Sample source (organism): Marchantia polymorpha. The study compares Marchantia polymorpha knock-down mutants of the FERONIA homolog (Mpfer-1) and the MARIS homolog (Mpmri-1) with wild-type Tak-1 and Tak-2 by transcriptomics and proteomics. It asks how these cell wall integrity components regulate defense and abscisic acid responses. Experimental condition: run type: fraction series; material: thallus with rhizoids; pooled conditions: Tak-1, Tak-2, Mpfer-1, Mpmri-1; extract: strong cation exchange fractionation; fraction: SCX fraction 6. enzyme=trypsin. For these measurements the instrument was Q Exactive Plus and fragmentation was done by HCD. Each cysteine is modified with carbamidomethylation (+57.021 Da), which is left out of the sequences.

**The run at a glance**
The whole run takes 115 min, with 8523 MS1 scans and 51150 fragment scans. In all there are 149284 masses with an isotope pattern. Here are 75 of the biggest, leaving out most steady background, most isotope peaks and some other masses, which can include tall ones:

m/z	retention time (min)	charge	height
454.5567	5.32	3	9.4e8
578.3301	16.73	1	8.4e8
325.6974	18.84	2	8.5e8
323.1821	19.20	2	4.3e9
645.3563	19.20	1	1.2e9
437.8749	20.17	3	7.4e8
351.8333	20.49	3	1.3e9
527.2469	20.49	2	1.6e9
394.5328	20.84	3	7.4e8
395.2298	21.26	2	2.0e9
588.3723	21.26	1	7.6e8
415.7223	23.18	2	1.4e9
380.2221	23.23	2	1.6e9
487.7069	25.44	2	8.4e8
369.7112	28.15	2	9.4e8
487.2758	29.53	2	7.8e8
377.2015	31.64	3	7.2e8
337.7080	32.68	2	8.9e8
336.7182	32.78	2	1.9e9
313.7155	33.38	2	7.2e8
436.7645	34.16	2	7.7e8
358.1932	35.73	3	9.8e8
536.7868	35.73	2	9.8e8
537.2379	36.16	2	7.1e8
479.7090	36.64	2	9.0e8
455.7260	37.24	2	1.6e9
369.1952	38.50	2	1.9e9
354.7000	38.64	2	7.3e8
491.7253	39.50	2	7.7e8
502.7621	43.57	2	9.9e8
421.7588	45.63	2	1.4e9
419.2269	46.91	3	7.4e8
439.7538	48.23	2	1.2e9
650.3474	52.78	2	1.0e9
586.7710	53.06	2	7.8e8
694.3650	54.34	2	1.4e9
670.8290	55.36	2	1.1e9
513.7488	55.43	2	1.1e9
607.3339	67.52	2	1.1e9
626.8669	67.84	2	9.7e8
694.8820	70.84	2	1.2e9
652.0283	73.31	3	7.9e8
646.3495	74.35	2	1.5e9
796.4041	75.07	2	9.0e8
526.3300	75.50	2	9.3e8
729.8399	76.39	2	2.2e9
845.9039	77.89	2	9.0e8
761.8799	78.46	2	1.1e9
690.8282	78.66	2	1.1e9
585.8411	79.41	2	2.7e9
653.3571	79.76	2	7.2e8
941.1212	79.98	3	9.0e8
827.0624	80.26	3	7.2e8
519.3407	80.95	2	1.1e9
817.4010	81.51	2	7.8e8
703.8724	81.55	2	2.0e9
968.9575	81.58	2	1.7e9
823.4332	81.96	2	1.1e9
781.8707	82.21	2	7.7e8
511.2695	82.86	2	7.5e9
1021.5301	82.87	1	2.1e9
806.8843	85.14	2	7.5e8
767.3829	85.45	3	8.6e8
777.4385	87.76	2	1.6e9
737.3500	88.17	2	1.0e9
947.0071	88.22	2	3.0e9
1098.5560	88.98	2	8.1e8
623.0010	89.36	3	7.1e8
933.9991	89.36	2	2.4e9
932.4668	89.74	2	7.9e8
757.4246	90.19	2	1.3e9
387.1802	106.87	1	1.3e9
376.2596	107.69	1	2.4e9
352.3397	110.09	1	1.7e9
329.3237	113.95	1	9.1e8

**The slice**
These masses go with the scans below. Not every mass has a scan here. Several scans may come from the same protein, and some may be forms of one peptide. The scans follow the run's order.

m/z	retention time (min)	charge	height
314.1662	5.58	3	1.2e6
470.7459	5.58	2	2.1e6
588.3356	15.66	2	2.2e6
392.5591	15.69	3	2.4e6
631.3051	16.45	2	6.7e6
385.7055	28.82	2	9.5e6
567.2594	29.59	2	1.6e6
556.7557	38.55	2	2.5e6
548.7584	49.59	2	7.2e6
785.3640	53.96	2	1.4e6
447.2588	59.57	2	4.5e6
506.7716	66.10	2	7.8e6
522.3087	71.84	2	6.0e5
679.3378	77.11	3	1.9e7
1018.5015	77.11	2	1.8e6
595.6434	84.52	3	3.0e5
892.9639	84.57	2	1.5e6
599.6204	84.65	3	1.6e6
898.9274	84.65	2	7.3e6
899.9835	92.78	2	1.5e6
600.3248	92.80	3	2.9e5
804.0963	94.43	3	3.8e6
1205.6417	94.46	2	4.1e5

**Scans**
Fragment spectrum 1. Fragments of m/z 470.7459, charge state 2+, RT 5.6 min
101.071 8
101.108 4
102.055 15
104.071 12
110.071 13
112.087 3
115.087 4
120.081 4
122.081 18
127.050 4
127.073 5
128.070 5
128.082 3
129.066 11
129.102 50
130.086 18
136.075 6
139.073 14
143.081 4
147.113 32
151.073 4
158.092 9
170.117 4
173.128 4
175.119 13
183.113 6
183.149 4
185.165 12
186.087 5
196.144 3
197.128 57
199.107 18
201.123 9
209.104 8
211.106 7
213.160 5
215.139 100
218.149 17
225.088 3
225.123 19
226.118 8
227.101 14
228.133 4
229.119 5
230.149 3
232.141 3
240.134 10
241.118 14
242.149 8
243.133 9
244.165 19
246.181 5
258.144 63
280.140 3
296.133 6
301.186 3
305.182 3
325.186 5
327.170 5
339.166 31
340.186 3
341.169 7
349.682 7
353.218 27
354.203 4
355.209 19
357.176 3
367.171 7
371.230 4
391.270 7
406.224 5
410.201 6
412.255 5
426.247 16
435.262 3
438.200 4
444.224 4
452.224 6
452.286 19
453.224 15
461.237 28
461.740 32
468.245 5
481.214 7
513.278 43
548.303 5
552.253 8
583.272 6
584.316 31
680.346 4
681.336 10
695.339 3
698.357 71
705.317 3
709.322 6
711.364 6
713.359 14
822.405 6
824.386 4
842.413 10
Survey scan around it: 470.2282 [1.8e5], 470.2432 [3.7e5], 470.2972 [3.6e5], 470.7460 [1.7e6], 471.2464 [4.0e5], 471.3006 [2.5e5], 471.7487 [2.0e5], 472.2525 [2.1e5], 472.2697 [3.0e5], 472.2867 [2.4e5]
Potential peptides:
* EINASAHAK - secure
From: AAA+ ATPase domain-containing protein (Mp_3g01020, A0AAF6AW37)
Peak annotations: y1 147.113; y2 218.149; y3 355.209; y4 426.247; y5 513.278; y6 584.316; y7 698.357; y7(2+) 349.682; y8(2+) 406.224; b2 243.133; b3 357.176; y1-H2O 129.102; y1-NH3 130.086; y2-NH3 201.123; y7-H2O 680.346; y7-NH3 681.336; y7-NH3(2+) 341.169; b2-H2O 225.123; b3-H2O 339.166; b4-H2O 410.201; a1 102.055; a2 215.139; precursor-H2O(2+) 461.740; int(NA-CO) 158.092; int(NA) 186.087; int(AH) 209.104; int(IN) 228.133; int(AHA) 280.140; int(SAH) 296.133; int(ASAH) 367.171; immonium K 101.108; immonium H 110.071

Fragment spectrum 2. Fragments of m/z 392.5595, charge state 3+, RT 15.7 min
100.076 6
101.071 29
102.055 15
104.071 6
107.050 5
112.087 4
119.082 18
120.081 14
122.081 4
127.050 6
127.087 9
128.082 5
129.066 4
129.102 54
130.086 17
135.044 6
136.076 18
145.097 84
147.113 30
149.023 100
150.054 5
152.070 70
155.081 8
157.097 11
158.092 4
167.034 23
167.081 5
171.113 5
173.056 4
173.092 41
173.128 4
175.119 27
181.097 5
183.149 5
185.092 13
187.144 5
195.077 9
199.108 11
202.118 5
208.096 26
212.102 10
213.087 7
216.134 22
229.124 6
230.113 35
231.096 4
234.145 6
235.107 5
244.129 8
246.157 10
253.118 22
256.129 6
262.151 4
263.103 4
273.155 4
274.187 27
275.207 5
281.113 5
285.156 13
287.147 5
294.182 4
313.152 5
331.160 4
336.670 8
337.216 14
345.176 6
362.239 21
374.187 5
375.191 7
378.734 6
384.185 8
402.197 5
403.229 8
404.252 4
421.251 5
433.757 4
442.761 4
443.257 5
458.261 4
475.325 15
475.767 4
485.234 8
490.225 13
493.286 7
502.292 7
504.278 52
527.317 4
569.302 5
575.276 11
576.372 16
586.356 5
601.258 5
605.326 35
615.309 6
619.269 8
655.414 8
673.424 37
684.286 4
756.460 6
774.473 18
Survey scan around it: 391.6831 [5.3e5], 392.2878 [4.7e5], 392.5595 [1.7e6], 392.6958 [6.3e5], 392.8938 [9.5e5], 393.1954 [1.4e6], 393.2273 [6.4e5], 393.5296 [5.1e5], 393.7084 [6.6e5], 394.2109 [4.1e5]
Potential peptides:
* TATQTPTISKK - secure
From: Glyceraldehyde-3-phosphate dehydrogenase (Mp_6g02290, A0AAF6BMP3)
Peak annotations: y1 147.113; y2 275.207; y3 362.239; y4 475.325; y5 576.372; y6 673.424; y6(2+) 337.216; y7 774.473; y9(2+) 502.292; b2 173.092; b4 402.197; y1-H2O 129.102; y1-NH3 130.086; y6-H2O 655.414; y7-H2O 756.460; y7-H2O(2+) 378.734; y8-H2O(2+) 442.761; y8-NH3(2+) 443.257; y9-H2O(2+) 493.286; b2-H2O 155.081; b3-H2O 256.129; b4-H2O 384.185; b5-H2O 485.234; a2 145.097; int(TQT-H2O) 313.152; int(TQT) 331.160; int(PTISK) 527.317; immonium Q 101.071

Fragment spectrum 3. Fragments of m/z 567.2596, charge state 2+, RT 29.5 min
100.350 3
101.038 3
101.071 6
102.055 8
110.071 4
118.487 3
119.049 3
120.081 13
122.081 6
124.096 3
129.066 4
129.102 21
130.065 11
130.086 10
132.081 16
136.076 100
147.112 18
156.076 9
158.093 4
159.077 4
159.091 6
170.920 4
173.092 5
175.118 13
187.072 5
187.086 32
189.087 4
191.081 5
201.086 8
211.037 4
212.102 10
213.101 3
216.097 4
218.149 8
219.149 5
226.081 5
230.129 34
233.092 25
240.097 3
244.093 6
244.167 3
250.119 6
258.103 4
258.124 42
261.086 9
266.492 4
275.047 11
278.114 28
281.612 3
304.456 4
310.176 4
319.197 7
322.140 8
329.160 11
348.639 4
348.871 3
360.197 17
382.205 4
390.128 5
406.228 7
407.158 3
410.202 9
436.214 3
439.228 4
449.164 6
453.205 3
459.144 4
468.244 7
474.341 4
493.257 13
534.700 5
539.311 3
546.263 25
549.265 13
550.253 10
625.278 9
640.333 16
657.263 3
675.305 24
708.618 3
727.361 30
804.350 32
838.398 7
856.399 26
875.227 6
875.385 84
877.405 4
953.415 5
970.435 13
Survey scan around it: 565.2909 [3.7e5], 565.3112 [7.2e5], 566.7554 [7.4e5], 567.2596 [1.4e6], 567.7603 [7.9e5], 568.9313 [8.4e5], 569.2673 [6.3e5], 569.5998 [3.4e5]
Potential peptides:
* YNESFSSTAK - secure
From: TPM domain-containing protein (AXG93_1842s1090, A0A176WGG9)
Peak annotations: y1 147.112; y2 218.149; y3 319.197; y4 406.228; y5 493.257; y6 640.333; y7 727.361; y8 856.399; y9 970.435; b2 278.114; b3 407.158; y1-H2O 129.102; y1-NH3 130.086; y8-H2O 838.398; y9-NH3 953.415; b2-NH3 261.086; b3-NH3 390.128; a2 250.119; int(SFS) 322.140; immonium E 102.055; immonium F 120.081; immonium Y 136.076

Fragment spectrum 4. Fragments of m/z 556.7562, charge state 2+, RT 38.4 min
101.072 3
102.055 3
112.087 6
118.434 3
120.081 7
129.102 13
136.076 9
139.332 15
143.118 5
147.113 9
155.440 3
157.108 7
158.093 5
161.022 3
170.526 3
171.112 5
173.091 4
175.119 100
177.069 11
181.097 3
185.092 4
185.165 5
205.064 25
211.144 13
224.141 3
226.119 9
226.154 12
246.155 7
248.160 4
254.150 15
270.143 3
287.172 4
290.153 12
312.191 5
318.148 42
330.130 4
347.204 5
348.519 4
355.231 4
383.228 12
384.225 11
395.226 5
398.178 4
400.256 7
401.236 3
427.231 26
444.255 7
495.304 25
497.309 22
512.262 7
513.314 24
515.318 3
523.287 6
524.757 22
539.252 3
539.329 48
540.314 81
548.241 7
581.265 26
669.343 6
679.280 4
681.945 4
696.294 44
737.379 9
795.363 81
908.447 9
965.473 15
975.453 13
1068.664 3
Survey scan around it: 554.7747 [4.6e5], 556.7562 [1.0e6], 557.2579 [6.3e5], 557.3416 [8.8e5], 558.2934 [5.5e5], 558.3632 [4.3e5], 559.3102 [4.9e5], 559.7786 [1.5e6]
Potential peptides:
* M(+15.99)GIVDNYER - secure
From: Ubiquitin-like modifier-activating enzyme 5 (Mp_7g13840, A0AAF6BZB5)
Peak annotations: y1 175.119; y4 581.265; y5 696.294; y6 795.363; y7 908.447; y8 965.473; b2 205.064; b3 318.148; y1-H2O 157.108; y1-NH3 158.093; b3-CH4SO 254.150; a2 177.069; a3 290.153; precursor-CH4SO(2+) 524.757; precursor-NH3(2+) 548.241; int(GI-CO) 143.118; int(GI) 171.112; immonium E 102.055; immonium R-NH3 112.087; immonium Y 136.076

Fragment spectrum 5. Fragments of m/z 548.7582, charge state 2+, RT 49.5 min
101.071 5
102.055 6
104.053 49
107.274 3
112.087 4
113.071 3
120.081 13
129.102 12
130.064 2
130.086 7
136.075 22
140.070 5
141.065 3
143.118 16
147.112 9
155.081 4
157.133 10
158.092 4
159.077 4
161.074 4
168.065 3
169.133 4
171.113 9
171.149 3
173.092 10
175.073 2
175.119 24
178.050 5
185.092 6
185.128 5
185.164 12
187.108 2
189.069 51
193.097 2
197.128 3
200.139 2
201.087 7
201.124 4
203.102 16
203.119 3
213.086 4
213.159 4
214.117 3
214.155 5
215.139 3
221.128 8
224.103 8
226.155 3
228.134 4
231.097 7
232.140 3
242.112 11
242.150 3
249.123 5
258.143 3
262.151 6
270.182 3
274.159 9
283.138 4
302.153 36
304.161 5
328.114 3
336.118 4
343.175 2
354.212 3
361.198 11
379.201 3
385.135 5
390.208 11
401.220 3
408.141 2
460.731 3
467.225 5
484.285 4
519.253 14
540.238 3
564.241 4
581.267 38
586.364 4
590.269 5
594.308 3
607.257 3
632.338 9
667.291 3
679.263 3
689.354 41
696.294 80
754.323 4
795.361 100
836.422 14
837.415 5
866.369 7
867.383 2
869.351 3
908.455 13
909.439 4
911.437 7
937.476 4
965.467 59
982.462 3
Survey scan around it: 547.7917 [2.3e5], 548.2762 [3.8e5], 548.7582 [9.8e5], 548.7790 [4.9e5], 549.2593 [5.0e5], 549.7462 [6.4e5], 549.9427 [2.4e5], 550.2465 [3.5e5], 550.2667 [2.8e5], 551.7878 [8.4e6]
Compared with scan 4, this peptide measures about 16.00 Da lighter. Recurring here: that scan's y1, y4, y5, y6 and y8. Shifted by that mass: that scan's b2 to 189.069, b3 to 302.153.
Potential peptides:
* MGIVDNYER - secure
From: Ubiquitin-like modifier-activating enzyme 5 (Mp_7g13840, A0AAF6BZB5)
Peak annotations: y1 175.119; y2 304.161; y3 467.225; y4 581.267; y5 696.294; y6 795.361; y8 965.467; b2 189.069; b3 302.153; b4 401.220; y1-NH3 158.092; y4-NH3 564.241; y5-NH3 679.263; a2 161.074; a3 274.159; int(GI-CO) 143.118; int(GI) 171.113; int(IV-CO) 185.164; int(IV) 213.159; int(GIV) 270.182; immonium E 102.055; immonium M 104.053; immonium R-NH3 112.087; immonium Y 136.075

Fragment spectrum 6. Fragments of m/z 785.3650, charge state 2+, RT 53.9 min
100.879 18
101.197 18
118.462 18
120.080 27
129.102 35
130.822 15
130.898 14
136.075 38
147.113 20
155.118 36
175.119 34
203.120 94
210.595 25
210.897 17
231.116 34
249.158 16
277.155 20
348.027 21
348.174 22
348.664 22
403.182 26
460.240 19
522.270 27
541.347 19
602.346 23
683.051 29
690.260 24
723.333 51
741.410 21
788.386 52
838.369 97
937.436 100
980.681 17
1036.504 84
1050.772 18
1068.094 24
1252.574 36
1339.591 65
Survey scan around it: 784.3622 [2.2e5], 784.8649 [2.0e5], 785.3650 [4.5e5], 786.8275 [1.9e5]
Potential peptides:
* VMSSEVVDSNPYSR - secure
From: Ubiquitin-like modifier-activating enzyme 5 (Mp_7g13840, A0AAF6BZB5)
Peak annotations: y1 175.119; y4 522.270; y6 723.333; y7 838.369; y8 937.436; y9 1036.504; y11 1252.574; b2 231.116; a2 203.120; int(SSEV) 403.182; immonium Y 136.075

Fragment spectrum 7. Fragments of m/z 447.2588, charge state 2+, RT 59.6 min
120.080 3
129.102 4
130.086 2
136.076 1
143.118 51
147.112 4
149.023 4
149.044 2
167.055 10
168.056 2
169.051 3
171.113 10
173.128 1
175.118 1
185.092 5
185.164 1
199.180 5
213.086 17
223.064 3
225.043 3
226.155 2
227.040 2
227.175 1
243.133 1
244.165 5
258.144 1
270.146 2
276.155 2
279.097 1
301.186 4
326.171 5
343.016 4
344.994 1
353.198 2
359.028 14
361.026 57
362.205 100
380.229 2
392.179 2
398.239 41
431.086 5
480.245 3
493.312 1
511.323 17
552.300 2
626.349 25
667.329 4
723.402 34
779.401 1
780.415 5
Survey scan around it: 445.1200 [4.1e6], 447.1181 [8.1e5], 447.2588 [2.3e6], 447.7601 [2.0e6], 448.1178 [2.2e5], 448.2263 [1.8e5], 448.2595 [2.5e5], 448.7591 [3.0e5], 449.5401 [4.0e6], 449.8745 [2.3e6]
Potential peptides:
* GLPDIPGPK - secure
From: TPM domain-containing protein (AXG93_1842s1090, A0A176WGG9)
Peak annotations: y1 147.112; y2 244.165; y3 301.186; y4 398.239; y5 511.323; y6 626.349; y7 723.402; y7(2+) 362.205; b2 171.113; y1-H2O 129.102; y1-NH3 130.086; y2-H2O 226.155; y4-H2O 380.229; y7-H2O(2+) 353.198; a2 143.118; int(PD-CO) 185.092; int(PD) 213.086; int(LPD) 326.171; int(PDIPG) 480.245

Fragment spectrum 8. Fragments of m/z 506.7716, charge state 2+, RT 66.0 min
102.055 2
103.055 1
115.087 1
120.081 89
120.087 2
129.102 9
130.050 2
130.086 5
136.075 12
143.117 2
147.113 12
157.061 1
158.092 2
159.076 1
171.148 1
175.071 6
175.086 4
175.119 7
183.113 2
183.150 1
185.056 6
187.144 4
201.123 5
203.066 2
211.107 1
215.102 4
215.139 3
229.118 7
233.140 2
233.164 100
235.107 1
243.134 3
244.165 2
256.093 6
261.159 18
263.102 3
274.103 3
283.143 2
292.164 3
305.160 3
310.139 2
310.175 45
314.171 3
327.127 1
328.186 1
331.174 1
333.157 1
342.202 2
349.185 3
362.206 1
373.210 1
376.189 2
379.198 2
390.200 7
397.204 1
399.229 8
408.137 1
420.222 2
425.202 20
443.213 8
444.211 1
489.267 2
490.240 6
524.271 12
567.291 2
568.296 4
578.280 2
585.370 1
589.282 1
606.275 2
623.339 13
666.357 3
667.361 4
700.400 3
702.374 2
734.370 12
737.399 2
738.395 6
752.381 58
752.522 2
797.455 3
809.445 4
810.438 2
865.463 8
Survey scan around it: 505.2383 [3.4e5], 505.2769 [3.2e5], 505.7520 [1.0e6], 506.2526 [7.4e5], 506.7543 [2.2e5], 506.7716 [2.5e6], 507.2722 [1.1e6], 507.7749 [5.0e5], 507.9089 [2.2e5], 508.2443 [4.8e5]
Potential peptides:
* FIEVVDYK - secure
From: AAA+ ATPase domain-containing protein (Mp_3g01020, A0AAF6AW37)
Peak annotations: y1 147.113; y2 310.175; y3 425.202; y4 524.271; y5 623.339; y6 752.381; y7 865.463; b2 261.159; b3 390.200; b4 489.267; y1-H2O 129.102; y1-NH3 130.086; y2-H2O 292.164; y6-H2O 734.370; a2 233.164; a3 362.206; int(EV-CO) 201.123; int(EV-H2O) 211.107; int(VD) 215.102; int(IE-CO) 215.139; int(EV) 229.118; int(IE) 243.134; int(VVD) 314.171; int(EVV) 328.186; int(IEV) 342.202; int(EVVD) 443.213; immonium E 102.055; immonium F 120.081; immonium Y 136.075

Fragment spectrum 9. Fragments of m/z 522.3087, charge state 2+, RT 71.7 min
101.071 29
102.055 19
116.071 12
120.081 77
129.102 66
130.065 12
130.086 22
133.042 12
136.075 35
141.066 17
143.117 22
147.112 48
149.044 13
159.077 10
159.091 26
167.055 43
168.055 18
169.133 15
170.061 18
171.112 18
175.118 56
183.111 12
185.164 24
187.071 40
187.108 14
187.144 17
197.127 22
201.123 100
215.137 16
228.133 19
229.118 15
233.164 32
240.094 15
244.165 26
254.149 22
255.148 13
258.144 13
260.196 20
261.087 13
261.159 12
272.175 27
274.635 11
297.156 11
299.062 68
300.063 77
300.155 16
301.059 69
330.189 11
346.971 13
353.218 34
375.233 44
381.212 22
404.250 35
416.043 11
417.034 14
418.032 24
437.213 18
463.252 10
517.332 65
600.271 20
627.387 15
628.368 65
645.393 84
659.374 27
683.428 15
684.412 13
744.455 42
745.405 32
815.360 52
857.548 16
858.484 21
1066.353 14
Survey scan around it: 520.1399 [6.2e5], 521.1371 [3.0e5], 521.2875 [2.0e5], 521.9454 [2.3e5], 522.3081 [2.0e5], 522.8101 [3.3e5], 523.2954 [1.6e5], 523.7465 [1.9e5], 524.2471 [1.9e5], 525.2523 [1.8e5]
Potential peptides:
* EGLVQLGSLK - secure
From: Transcription factor MYC/MYB N-terminal domain-containing protein (Mp_7g16430, A0AAF6C0C9)
Peak annotations: y1 147.112; y2 260.196; y4 404.250; y5 517.332; y6 645.393; y7 744.455; y8 857.548; b2 187.071; b3 300.155; y1-H2O 129.102; y1-NH3 130.086; y6-H2O 627.387; y6-NH3 628.368; b4-H2O 381.212; a1 102.055; a2 159.077; int(LGS) 258.144; immonium Q 101.071

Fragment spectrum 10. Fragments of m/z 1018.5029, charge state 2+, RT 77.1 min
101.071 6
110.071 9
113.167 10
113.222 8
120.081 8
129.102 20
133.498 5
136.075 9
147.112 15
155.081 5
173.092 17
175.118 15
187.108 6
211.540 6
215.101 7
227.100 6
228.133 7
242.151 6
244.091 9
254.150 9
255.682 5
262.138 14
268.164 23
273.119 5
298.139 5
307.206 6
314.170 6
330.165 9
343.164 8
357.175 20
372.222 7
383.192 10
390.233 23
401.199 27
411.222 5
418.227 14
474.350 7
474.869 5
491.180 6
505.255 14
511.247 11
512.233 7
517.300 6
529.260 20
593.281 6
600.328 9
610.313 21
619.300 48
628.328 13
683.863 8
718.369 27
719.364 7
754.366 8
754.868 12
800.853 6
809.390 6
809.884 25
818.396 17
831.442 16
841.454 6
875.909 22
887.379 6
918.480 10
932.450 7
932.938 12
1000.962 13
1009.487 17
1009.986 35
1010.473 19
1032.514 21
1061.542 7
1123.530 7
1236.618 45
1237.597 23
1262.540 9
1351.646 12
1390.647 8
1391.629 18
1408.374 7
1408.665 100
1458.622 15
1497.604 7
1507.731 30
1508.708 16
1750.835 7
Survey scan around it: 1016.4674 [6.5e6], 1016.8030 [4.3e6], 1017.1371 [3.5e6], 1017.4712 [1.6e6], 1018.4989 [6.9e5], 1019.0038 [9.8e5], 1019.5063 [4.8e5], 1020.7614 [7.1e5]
Potential peptides:
* ATLDQVGDGFNSLVNDKDK - secure
From: AAA+ ATPase domain-containing protein (Mp_3g01020, A0AAF6AW37)
Peak annotations: y1 147.112; y2 262.138; y3 390.233; y4 505.255; y5 619.300; y6 718.369; y7 831.442; y8 918.480; y9 1032.514; y11 1236.618; y12 1351.646; y13 1408.665; y14 1507.731; y14(2+) 754.366; y15(2+) 818.396; y16 1750.835; y16(2+) 875.909; y17(2+) 932.450; b2 173.092; b4 401.199; b5 529.260; b6 628.328; y1-H2O 129.102; y3-H2O 372.222; y13-H2O 1390.647; y13-NH3 1391.629; y15-H2O(2+) 809.390; y15-NH3(2+) 809.884; b2-H2O 155.081; b3-H2O 268.164; b4-H2O 383.192; b5-H2O 511.247; b5-NH3 512.233; b6-H2O 610.313; a6 600.328; precursor-H2O(2+) 1009.487; precursor-NH3(2+) 1009.986; int(QV) 228.133; int(DQ) 244.091; int(TLD) 330.165; int(LDQ) 357.175; immonium Q 101.071; immonium F 120.081; y14(2+) iso1 754.868

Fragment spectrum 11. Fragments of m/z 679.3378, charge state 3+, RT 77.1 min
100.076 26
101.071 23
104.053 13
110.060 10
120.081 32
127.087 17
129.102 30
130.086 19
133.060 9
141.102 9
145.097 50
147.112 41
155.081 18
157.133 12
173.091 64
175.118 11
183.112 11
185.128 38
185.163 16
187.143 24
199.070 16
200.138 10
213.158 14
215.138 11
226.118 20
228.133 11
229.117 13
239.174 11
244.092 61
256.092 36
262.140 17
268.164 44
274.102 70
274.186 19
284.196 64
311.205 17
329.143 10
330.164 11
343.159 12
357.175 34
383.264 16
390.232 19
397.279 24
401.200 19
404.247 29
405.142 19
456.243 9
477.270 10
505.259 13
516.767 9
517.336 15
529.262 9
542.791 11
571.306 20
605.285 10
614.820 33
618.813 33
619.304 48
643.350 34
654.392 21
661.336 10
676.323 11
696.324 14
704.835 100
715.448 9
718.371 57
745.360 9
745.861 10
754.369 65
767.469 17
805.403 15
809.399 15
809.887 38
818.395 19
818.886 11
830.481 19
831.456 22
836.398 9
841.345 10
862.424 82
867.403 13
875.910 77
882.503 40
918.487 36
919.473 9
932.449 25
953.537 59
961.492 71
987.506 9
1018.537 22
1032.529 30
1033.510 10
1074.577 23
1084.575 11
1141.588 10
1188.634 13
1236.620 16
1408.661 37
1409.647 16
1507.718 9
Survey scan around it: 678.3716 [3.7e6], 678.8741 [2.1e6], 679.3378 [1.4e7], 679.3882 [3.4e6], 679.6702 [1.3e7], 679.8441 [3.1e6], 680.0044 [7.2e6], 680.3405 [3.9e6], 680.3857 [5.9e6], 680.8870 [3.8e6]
Same neutral mass as scan 10, at another charge and at about the same time. Recurring here: that scan's y9, y11, y13, y14, y14(2+), y15(2+), y16(2+) and y17(2+).
Potential peptides:
* ATLDQVGDGFNSLVNDKDK - secure
From: AAA+ ATPase domain-containing protein (Mp_3g01020, A0AAF6AW37)
Peak annotations: y1 147.112; y2 262.140; y3 390.232; y4 505.259; y5 619.304; y6 718.371; y7 831.456; y8 918.487; y9 1032.529; y9(2+) 516.767; y11 1236.620; y11(2+) 618.813; y12(2+) 676.323; y13 1408.661; y13(2+) 704.835; y14 1507.718; y14(2+) 754.369; y15(2+) 818.395; y16(2+) 875.910; y17(2+) 932.449; b2 173.091; b4 401.200; b5 529.262; y1-H2O 129.102; y1-NH3 130.086; y13-NH3(2+) 696.324; y14-H2O(2+) 745.360; y14-NH3(2+) 745.861; y15-H2O(2+) 809.399; y15-NH3(2+) 809.887; y16-NH3(2+) 867.403; b2-H2O 155.081; b3-H2O 268.164; a2 145.097; int(LV-CO) 185.163; int(TL-CO) 187.143; int(QV-CO) 200.138; int(LV) 213.158; int(TL) 215.138; int(QV) 228.133; int(LD) 229.117; int(DQ) 244.092; int(VND) 329.143; int(TLD) 330.164; int(DQV) 343.159; int(LDQ) 357.175; int(LDQV) 456.243; immonium Q 101.071; immonium F 120.081
Looks chimeric with: IAVIVGTVTDDVR, 2+, precursor 679.39. Ions: y1 175.118; b2 185.128; y2 274.186; b3 284.196; b4 397.279; y5 605.285; y7 805.403; y8 862.424; y9 961.492; y10 1074.577

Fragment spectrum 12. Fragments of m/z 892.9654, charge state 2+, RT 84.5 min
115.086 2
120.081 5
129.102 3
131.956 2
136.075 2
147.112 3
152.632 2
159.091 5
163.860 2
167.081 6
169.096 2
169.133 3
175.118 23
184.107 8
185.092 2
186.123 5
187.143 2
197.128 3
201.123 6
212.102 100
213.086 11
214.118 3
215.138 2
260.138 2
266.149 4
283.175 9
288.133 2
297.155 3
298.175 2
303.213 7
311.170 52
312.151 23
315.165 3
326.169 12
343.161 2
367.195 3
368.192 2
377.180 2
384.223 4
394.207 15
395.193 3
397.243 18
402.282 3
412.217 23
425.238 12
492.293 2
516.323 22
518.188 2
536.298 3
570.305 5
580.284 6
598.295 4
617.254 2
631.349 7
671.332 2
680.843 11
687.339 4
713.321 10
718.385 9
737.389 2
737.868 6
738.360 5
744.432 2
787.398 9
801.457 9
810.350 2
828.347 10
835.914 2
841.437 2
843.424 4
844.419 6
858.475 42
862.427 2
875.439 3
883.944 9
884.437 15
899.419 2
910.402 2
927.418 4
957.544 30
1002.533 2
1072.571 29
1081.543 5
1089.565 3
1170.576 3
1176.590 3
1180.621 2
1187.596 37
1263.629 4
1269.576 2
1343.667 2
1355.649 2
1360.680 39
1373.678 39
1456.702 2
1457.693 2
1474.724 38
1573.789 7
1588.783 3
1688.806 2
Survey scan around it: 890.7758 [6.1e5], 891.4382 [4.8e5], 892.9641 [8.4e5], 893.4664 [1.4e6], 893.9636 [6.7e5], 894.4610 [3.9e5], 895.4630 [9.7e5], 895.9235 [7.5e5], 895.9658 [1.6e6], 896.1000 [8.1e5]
Potential peptides:
* VPDIPSSSGNLPEGLFR - secure
From: Ubiquitin-like modifier-activating enzyme 5 (Mp_7g13840, A0AAF6BZB5)
Peak annotations: y1 175.118; y4 492.293; y6 718.385; y9 1002.533; y10 1089.565; y11 1176.590; y12 1263.629; y13 1360.680; y13(2+) 680.843; y14(2+) 737.389; y15 1588.783; y16(2+) 843.424; b2 197.128; b3 312.151; b4 425.238; y11-NH3(2+) 580.284; a2 169.133; a4 397.243; int(IPS) 298.175; int(PDI) 326.169; immonium F 120.081

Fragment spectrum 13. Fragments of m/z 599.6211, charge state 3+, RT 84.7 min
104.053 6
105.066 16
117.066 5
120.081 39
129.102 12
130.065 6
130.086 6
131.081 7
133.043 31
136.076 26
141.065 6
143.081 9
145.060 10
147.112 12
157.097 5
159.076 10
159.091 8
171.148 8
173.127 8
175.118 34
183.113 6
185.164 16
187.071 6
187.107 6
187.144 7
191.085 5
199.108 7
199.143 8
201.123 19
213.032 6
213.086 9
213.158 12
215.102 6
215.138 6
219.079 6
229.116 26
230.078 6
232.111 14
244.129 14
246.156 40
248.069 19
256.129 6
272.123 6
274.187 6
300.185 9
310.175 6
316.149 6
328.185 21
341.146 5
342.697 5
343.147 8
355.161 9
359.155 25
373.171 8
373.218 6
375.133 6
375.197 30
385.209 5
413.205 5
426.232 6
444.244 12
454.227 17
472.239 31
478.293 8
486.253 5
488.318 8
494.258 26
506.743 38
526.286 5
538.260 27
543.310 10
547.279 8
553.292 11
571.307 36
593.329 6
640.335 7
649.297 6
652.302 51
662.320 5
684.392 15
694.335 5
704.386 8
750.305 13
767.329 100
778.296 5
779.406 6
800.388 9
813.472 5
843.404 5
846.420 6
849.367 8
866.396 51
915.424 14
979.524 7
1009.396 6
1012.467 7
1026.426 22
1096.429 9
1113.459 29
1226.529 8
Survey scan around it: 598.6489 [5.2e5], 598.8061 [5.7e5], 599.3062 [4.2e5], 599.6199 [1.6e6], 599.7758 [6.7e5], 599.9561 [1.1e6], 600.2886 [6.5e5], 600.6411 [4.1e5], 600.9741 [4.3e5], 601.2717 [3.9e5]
Potential peptides:
* SGVDLVLSCVDNYEAR - secure
From: Ubiquitin-like modifier-activating enzyme 5 (Mp_7g13840, A0AAF6BZB5)
Peak annotations: y1 175.118; y2 246.156; y3 375.197; y4 538.260; y5 652.302; y6 767.329; y7 866.396; y8 1026.426; y9 1113.459; b2 145.060; b3 244.129; b4 359.155; b5 472.239; b6 571.307; b7 684.392; y6-NH3 750.305; y7-NH3 849.367; y8-NH3 1009.396; y9-NH3 1096.429; b4-H2O 341.146; b5-H2O 454.227; b6-H2O 553.292; a2 117.066; a5 444.244; a6 543.310; int(GV-CO) 129.102; int(GV) 157.097; int(LS-CO) 173.127; int(LS-H2O) 183.113; int(LV-CO) 185.164; int(VD-CO) 187.107; int(LS) 201.123; int(LV) 213.158; int(VD) 215.102; int(DL) 229.116; int(DN) 230.078; int(SC) 248.069; int(GVD) 272.123; int(VDL) 328.185; int(CVD) 375.133; int(GVDL) 385.209; immonium C(cam) 133.043; immonium Y 136.076

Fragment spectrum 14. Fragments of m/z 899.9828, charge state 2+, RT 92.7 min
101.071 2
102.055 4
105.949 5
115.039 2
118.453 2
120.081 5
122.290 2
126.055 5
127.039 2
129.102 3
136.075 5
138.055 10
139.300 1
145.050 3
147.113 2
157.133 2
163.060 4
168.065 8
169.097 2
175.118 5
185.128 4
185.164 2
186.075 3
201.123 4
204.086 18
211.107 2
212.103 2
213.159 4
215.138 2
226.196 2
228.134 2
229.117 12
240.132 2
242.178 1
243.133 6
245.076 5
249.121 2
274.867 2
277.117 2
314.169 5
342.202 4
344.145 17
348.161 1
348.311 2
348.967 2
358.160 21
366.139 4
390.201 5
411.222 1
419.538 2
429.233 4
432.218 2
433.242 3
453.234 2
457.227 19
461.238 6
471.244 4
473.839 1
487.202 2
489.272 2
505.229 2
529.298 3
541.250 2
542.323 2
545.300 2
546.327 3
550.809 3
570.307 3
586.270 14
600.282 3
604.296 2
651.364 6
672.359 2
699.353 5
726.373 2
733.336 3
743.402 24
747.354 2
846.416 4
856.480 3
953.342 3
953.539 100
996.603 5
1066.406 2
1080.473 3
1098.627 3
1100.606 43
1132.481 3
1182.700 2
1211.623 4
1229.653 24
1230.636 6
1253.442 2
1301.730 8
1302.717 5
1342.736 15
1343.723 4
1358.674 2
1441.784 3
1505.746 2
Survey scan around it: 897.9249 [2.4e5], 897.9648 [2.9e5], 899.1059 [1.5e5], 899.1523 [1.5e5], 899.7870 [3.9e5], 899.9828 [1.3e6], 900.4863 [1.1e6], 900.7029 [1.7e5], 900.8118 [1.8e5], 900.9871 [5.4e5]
Potential peptides:
* IDEVLEFPIPTLQER - secure
From: AAA+ ATPase domain-containing protein (Mp_3g01020, A0AAF6AW37)
Peak annotations: y1 175.118; y3 432.218; y4 545.300; y6 743.402; y7 856.480; y8 953.539; y9 1100.606; y9(2+) 550.809; y10 1229.653; y11 1342.736; b2 229.117; b3 358.160; b4 457.227; b5 570.307; b6 699.353; b7 846.416; y6-NH3 726.373; b2-H2O 211.107; a2 201.123; a4 429.233; int(VL-CO) 185.164; int(VL) 213.159; int(TL) 215.138; int(LE) 243.133; int(DE) 245.076; int(EF-CO) 249.121; int(EF) 277.117; int(EVL) 342.202; int(DEV) 344.145; int(LEF) 390.201; int(EVLE) 471.244; int(VLEF) 489.272; immonium Q 101.071; immonium E 102.055; immonium F 120.081

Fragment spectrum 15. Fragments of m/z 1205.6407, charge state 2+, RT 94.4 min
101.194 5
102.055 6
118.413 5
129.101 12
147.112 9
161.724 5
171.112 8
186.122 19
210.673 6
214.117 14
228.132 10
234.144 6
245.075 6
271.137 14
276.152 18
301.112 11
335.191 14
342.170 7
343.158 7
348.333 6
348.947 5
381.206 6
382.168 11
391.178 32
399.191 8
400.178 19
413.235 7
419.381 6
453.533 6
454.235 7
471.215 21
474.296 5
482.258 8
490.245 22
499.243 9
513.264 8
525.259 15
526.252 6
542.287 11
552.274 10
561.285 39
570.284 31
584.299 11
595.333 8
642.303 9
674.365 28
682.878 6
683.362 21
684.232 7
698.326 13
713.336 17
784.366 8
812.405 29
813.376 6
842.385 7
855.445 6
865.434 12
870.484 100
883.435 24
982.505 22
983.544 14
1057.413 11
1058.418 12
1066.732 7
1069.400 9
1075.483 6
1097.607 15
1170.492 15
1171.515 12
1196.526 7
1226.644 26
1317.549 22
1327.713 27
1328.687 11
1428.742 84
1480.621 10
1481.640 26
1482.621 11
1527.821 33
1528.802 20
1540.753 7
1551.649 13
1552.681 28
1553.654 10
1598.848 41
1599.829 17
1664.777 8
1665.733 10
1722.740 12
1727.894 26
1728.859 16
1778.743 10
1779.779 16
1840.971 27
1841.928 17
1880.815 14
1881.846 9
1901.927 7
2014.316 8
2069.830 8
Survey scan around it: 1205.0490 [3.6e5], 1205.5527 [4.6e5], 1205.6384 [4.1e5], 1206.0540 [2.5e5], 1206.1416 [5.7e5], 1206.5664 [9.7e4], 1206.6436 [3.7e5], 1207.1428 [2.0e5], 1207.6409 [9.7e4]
Potential peptides:
* AVGDQVLEAVTTENLPVLAVDEK - secure
From: TPM domain-containing protein (AXG93_1842s1090, A0A176WGG9)
Peak annotations: y1 147.112; y2 276.152; y3 391.178; y4 490.245; y5 561.285; y6 674.365; y8 870.484; y10 1097.607; y11 1226.644; y12 1327.713; y13 1428.742; y14 1527.821; y15 1598.848; y16 1727.894; y17 1840.971; b2 171.112; b3 228.132; b4 343.158; b5 471.215; b6 570.284; b7 683.362; b8 812.405; b9 883.435; b10 982.505; b15 1540.753; y1-H2O 129.101; y16-H2O(2+) 855.445; b6-H2O 552.274; b9-H2O 865.434; a6 542.287; int(DE) 245.075; int(GDQ) 301.112; int(VGDQ) 400.178; int(VLEA) 413.235; immonium E 102.055

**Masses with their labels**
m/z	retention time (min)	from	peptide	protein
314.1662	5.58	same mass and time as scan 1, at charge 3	EINASAHAK	AAA+ ATPase domain-containing protein (A0AAF6AW37)
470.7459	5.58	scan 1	EINASAHAK	AAA+ ATPase domain-containing protein (A0AAF6AW37)
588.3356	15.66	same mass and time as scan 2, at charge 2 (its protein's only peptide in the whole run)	TATQTPTISKK	Glyceraldehyde-3-phosphate dehydrogenase (A0AAF6BMP3) (rests on one peptide)
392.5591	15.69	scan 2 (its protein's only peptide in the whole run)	TATQTPTISKK	Glyceraldehyde-3-phosphate dehydrogenase (A0AAF6BMP3) (rests on one peptide)
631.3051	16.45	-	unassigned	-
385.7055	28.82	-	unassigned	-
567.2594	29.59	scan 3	YNESFSSTAK	TPM domain-containing protein (A0A176WGG9)
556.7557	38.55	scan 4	M(+15.99)GIVDNYER	Ubiquitin-like modifier-activating enzyme 5 (A0AAF6BZB5)
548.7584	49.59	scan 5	MGIVDNYER	Ubiquitin-like modifier-activating enzyme 5 (A0AAF6BZB5)
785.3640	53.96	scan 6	VMSSEVVDSNPYSR	Ubiquitin-like modifier-activating enzyme 5 (A0AAF6BZB5)
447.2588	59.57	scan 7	GLPDIPGPK	TPM domain-containing protein (A0A176WGG9)
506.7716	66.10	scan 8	FIEVVDYK	AAA+ ATPase domain-containing protein (A0AAF6AW37)
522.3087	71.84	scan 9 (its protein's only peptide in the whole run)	EGLVQLGSLK	Transcription factor MYC/MYB N-terminal domain-containing protein (A0AAF6C0C9) (rests on one peptide)
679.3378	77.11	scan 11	ATLDQVGDGFNSLVNDKDK	AAA+ ATPase domain-containing protein (A0AAF6AW37)
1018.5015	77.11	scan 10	ATLDQVGDGFNSLVNDKDK	AAA+ ATPase domain-containing protein (A0AAF6AW37)
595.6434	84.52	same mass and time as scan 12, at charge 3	VPDIPSSSGNLPEGLFR	Ubiquitin-like modifier-activating enzyme 5 (A0AAF6BZB5)
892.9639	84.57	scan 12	VPDIPSSSGNLPEGLFR	Ubiquitin-like modifier-activating enzyme 5 (A0AAF6BZB5)
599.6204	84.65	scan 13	SGVDLVLSCVDNYEAR	Ubiquitin-like modifier-activating enzyme 5 (A0AAF6BZB5)
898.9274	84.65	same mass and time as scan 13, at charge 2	SGVDLVLSCVDNYEAR	Ubiquitin-like modifier-activating enzyme 5 (A0AAF6BZB5)
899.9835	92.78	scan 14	IDEVLEFPIPTLQER	AAA+ ATPase domain-containing protein (A0AAF6AW37)
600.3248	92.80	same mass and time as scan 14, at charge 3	IDEVLEFPIPTLQER	AAA+ ATPase domain-containing protein (A0AAF6AW37)
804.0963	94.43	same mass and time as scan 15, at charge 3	AVGDQVLEAVTTENLPVLAVDEK	TPM domain-containing protein (A0A176WGG9)
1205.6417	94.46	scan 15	AVGDQVLEAVTTENLPVLAVDEK	TPM domain-containing protein (A0A176WGG9)

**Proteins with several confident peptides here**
- Scans 1, 8, 10, 11 and 14: 4 peptides of AAA+ ATPase domain-containing protein (Mp_3g01020, A0AAF6AW37). These scans cover residues 87-95, 262-280, 507-521 and 603-610 of its 625 residues.
- Scans 3, 7 and 15: 3 peptides of TPM domain-containing protein (AXG93_1842s1090, A0A176WGG9). These scans cover residues 175-207 and 215-223 of its 272 residues.
- Scans 4, 5, 6, 12 and 13: 4 peptides of Ubiquitin-like modifier-activating enzyme 5 (Mp_7g13840, A0AAF6BZB5). These scans cover residues 21-34, 41-49, 156-171 and 351-367 of its 405 residues.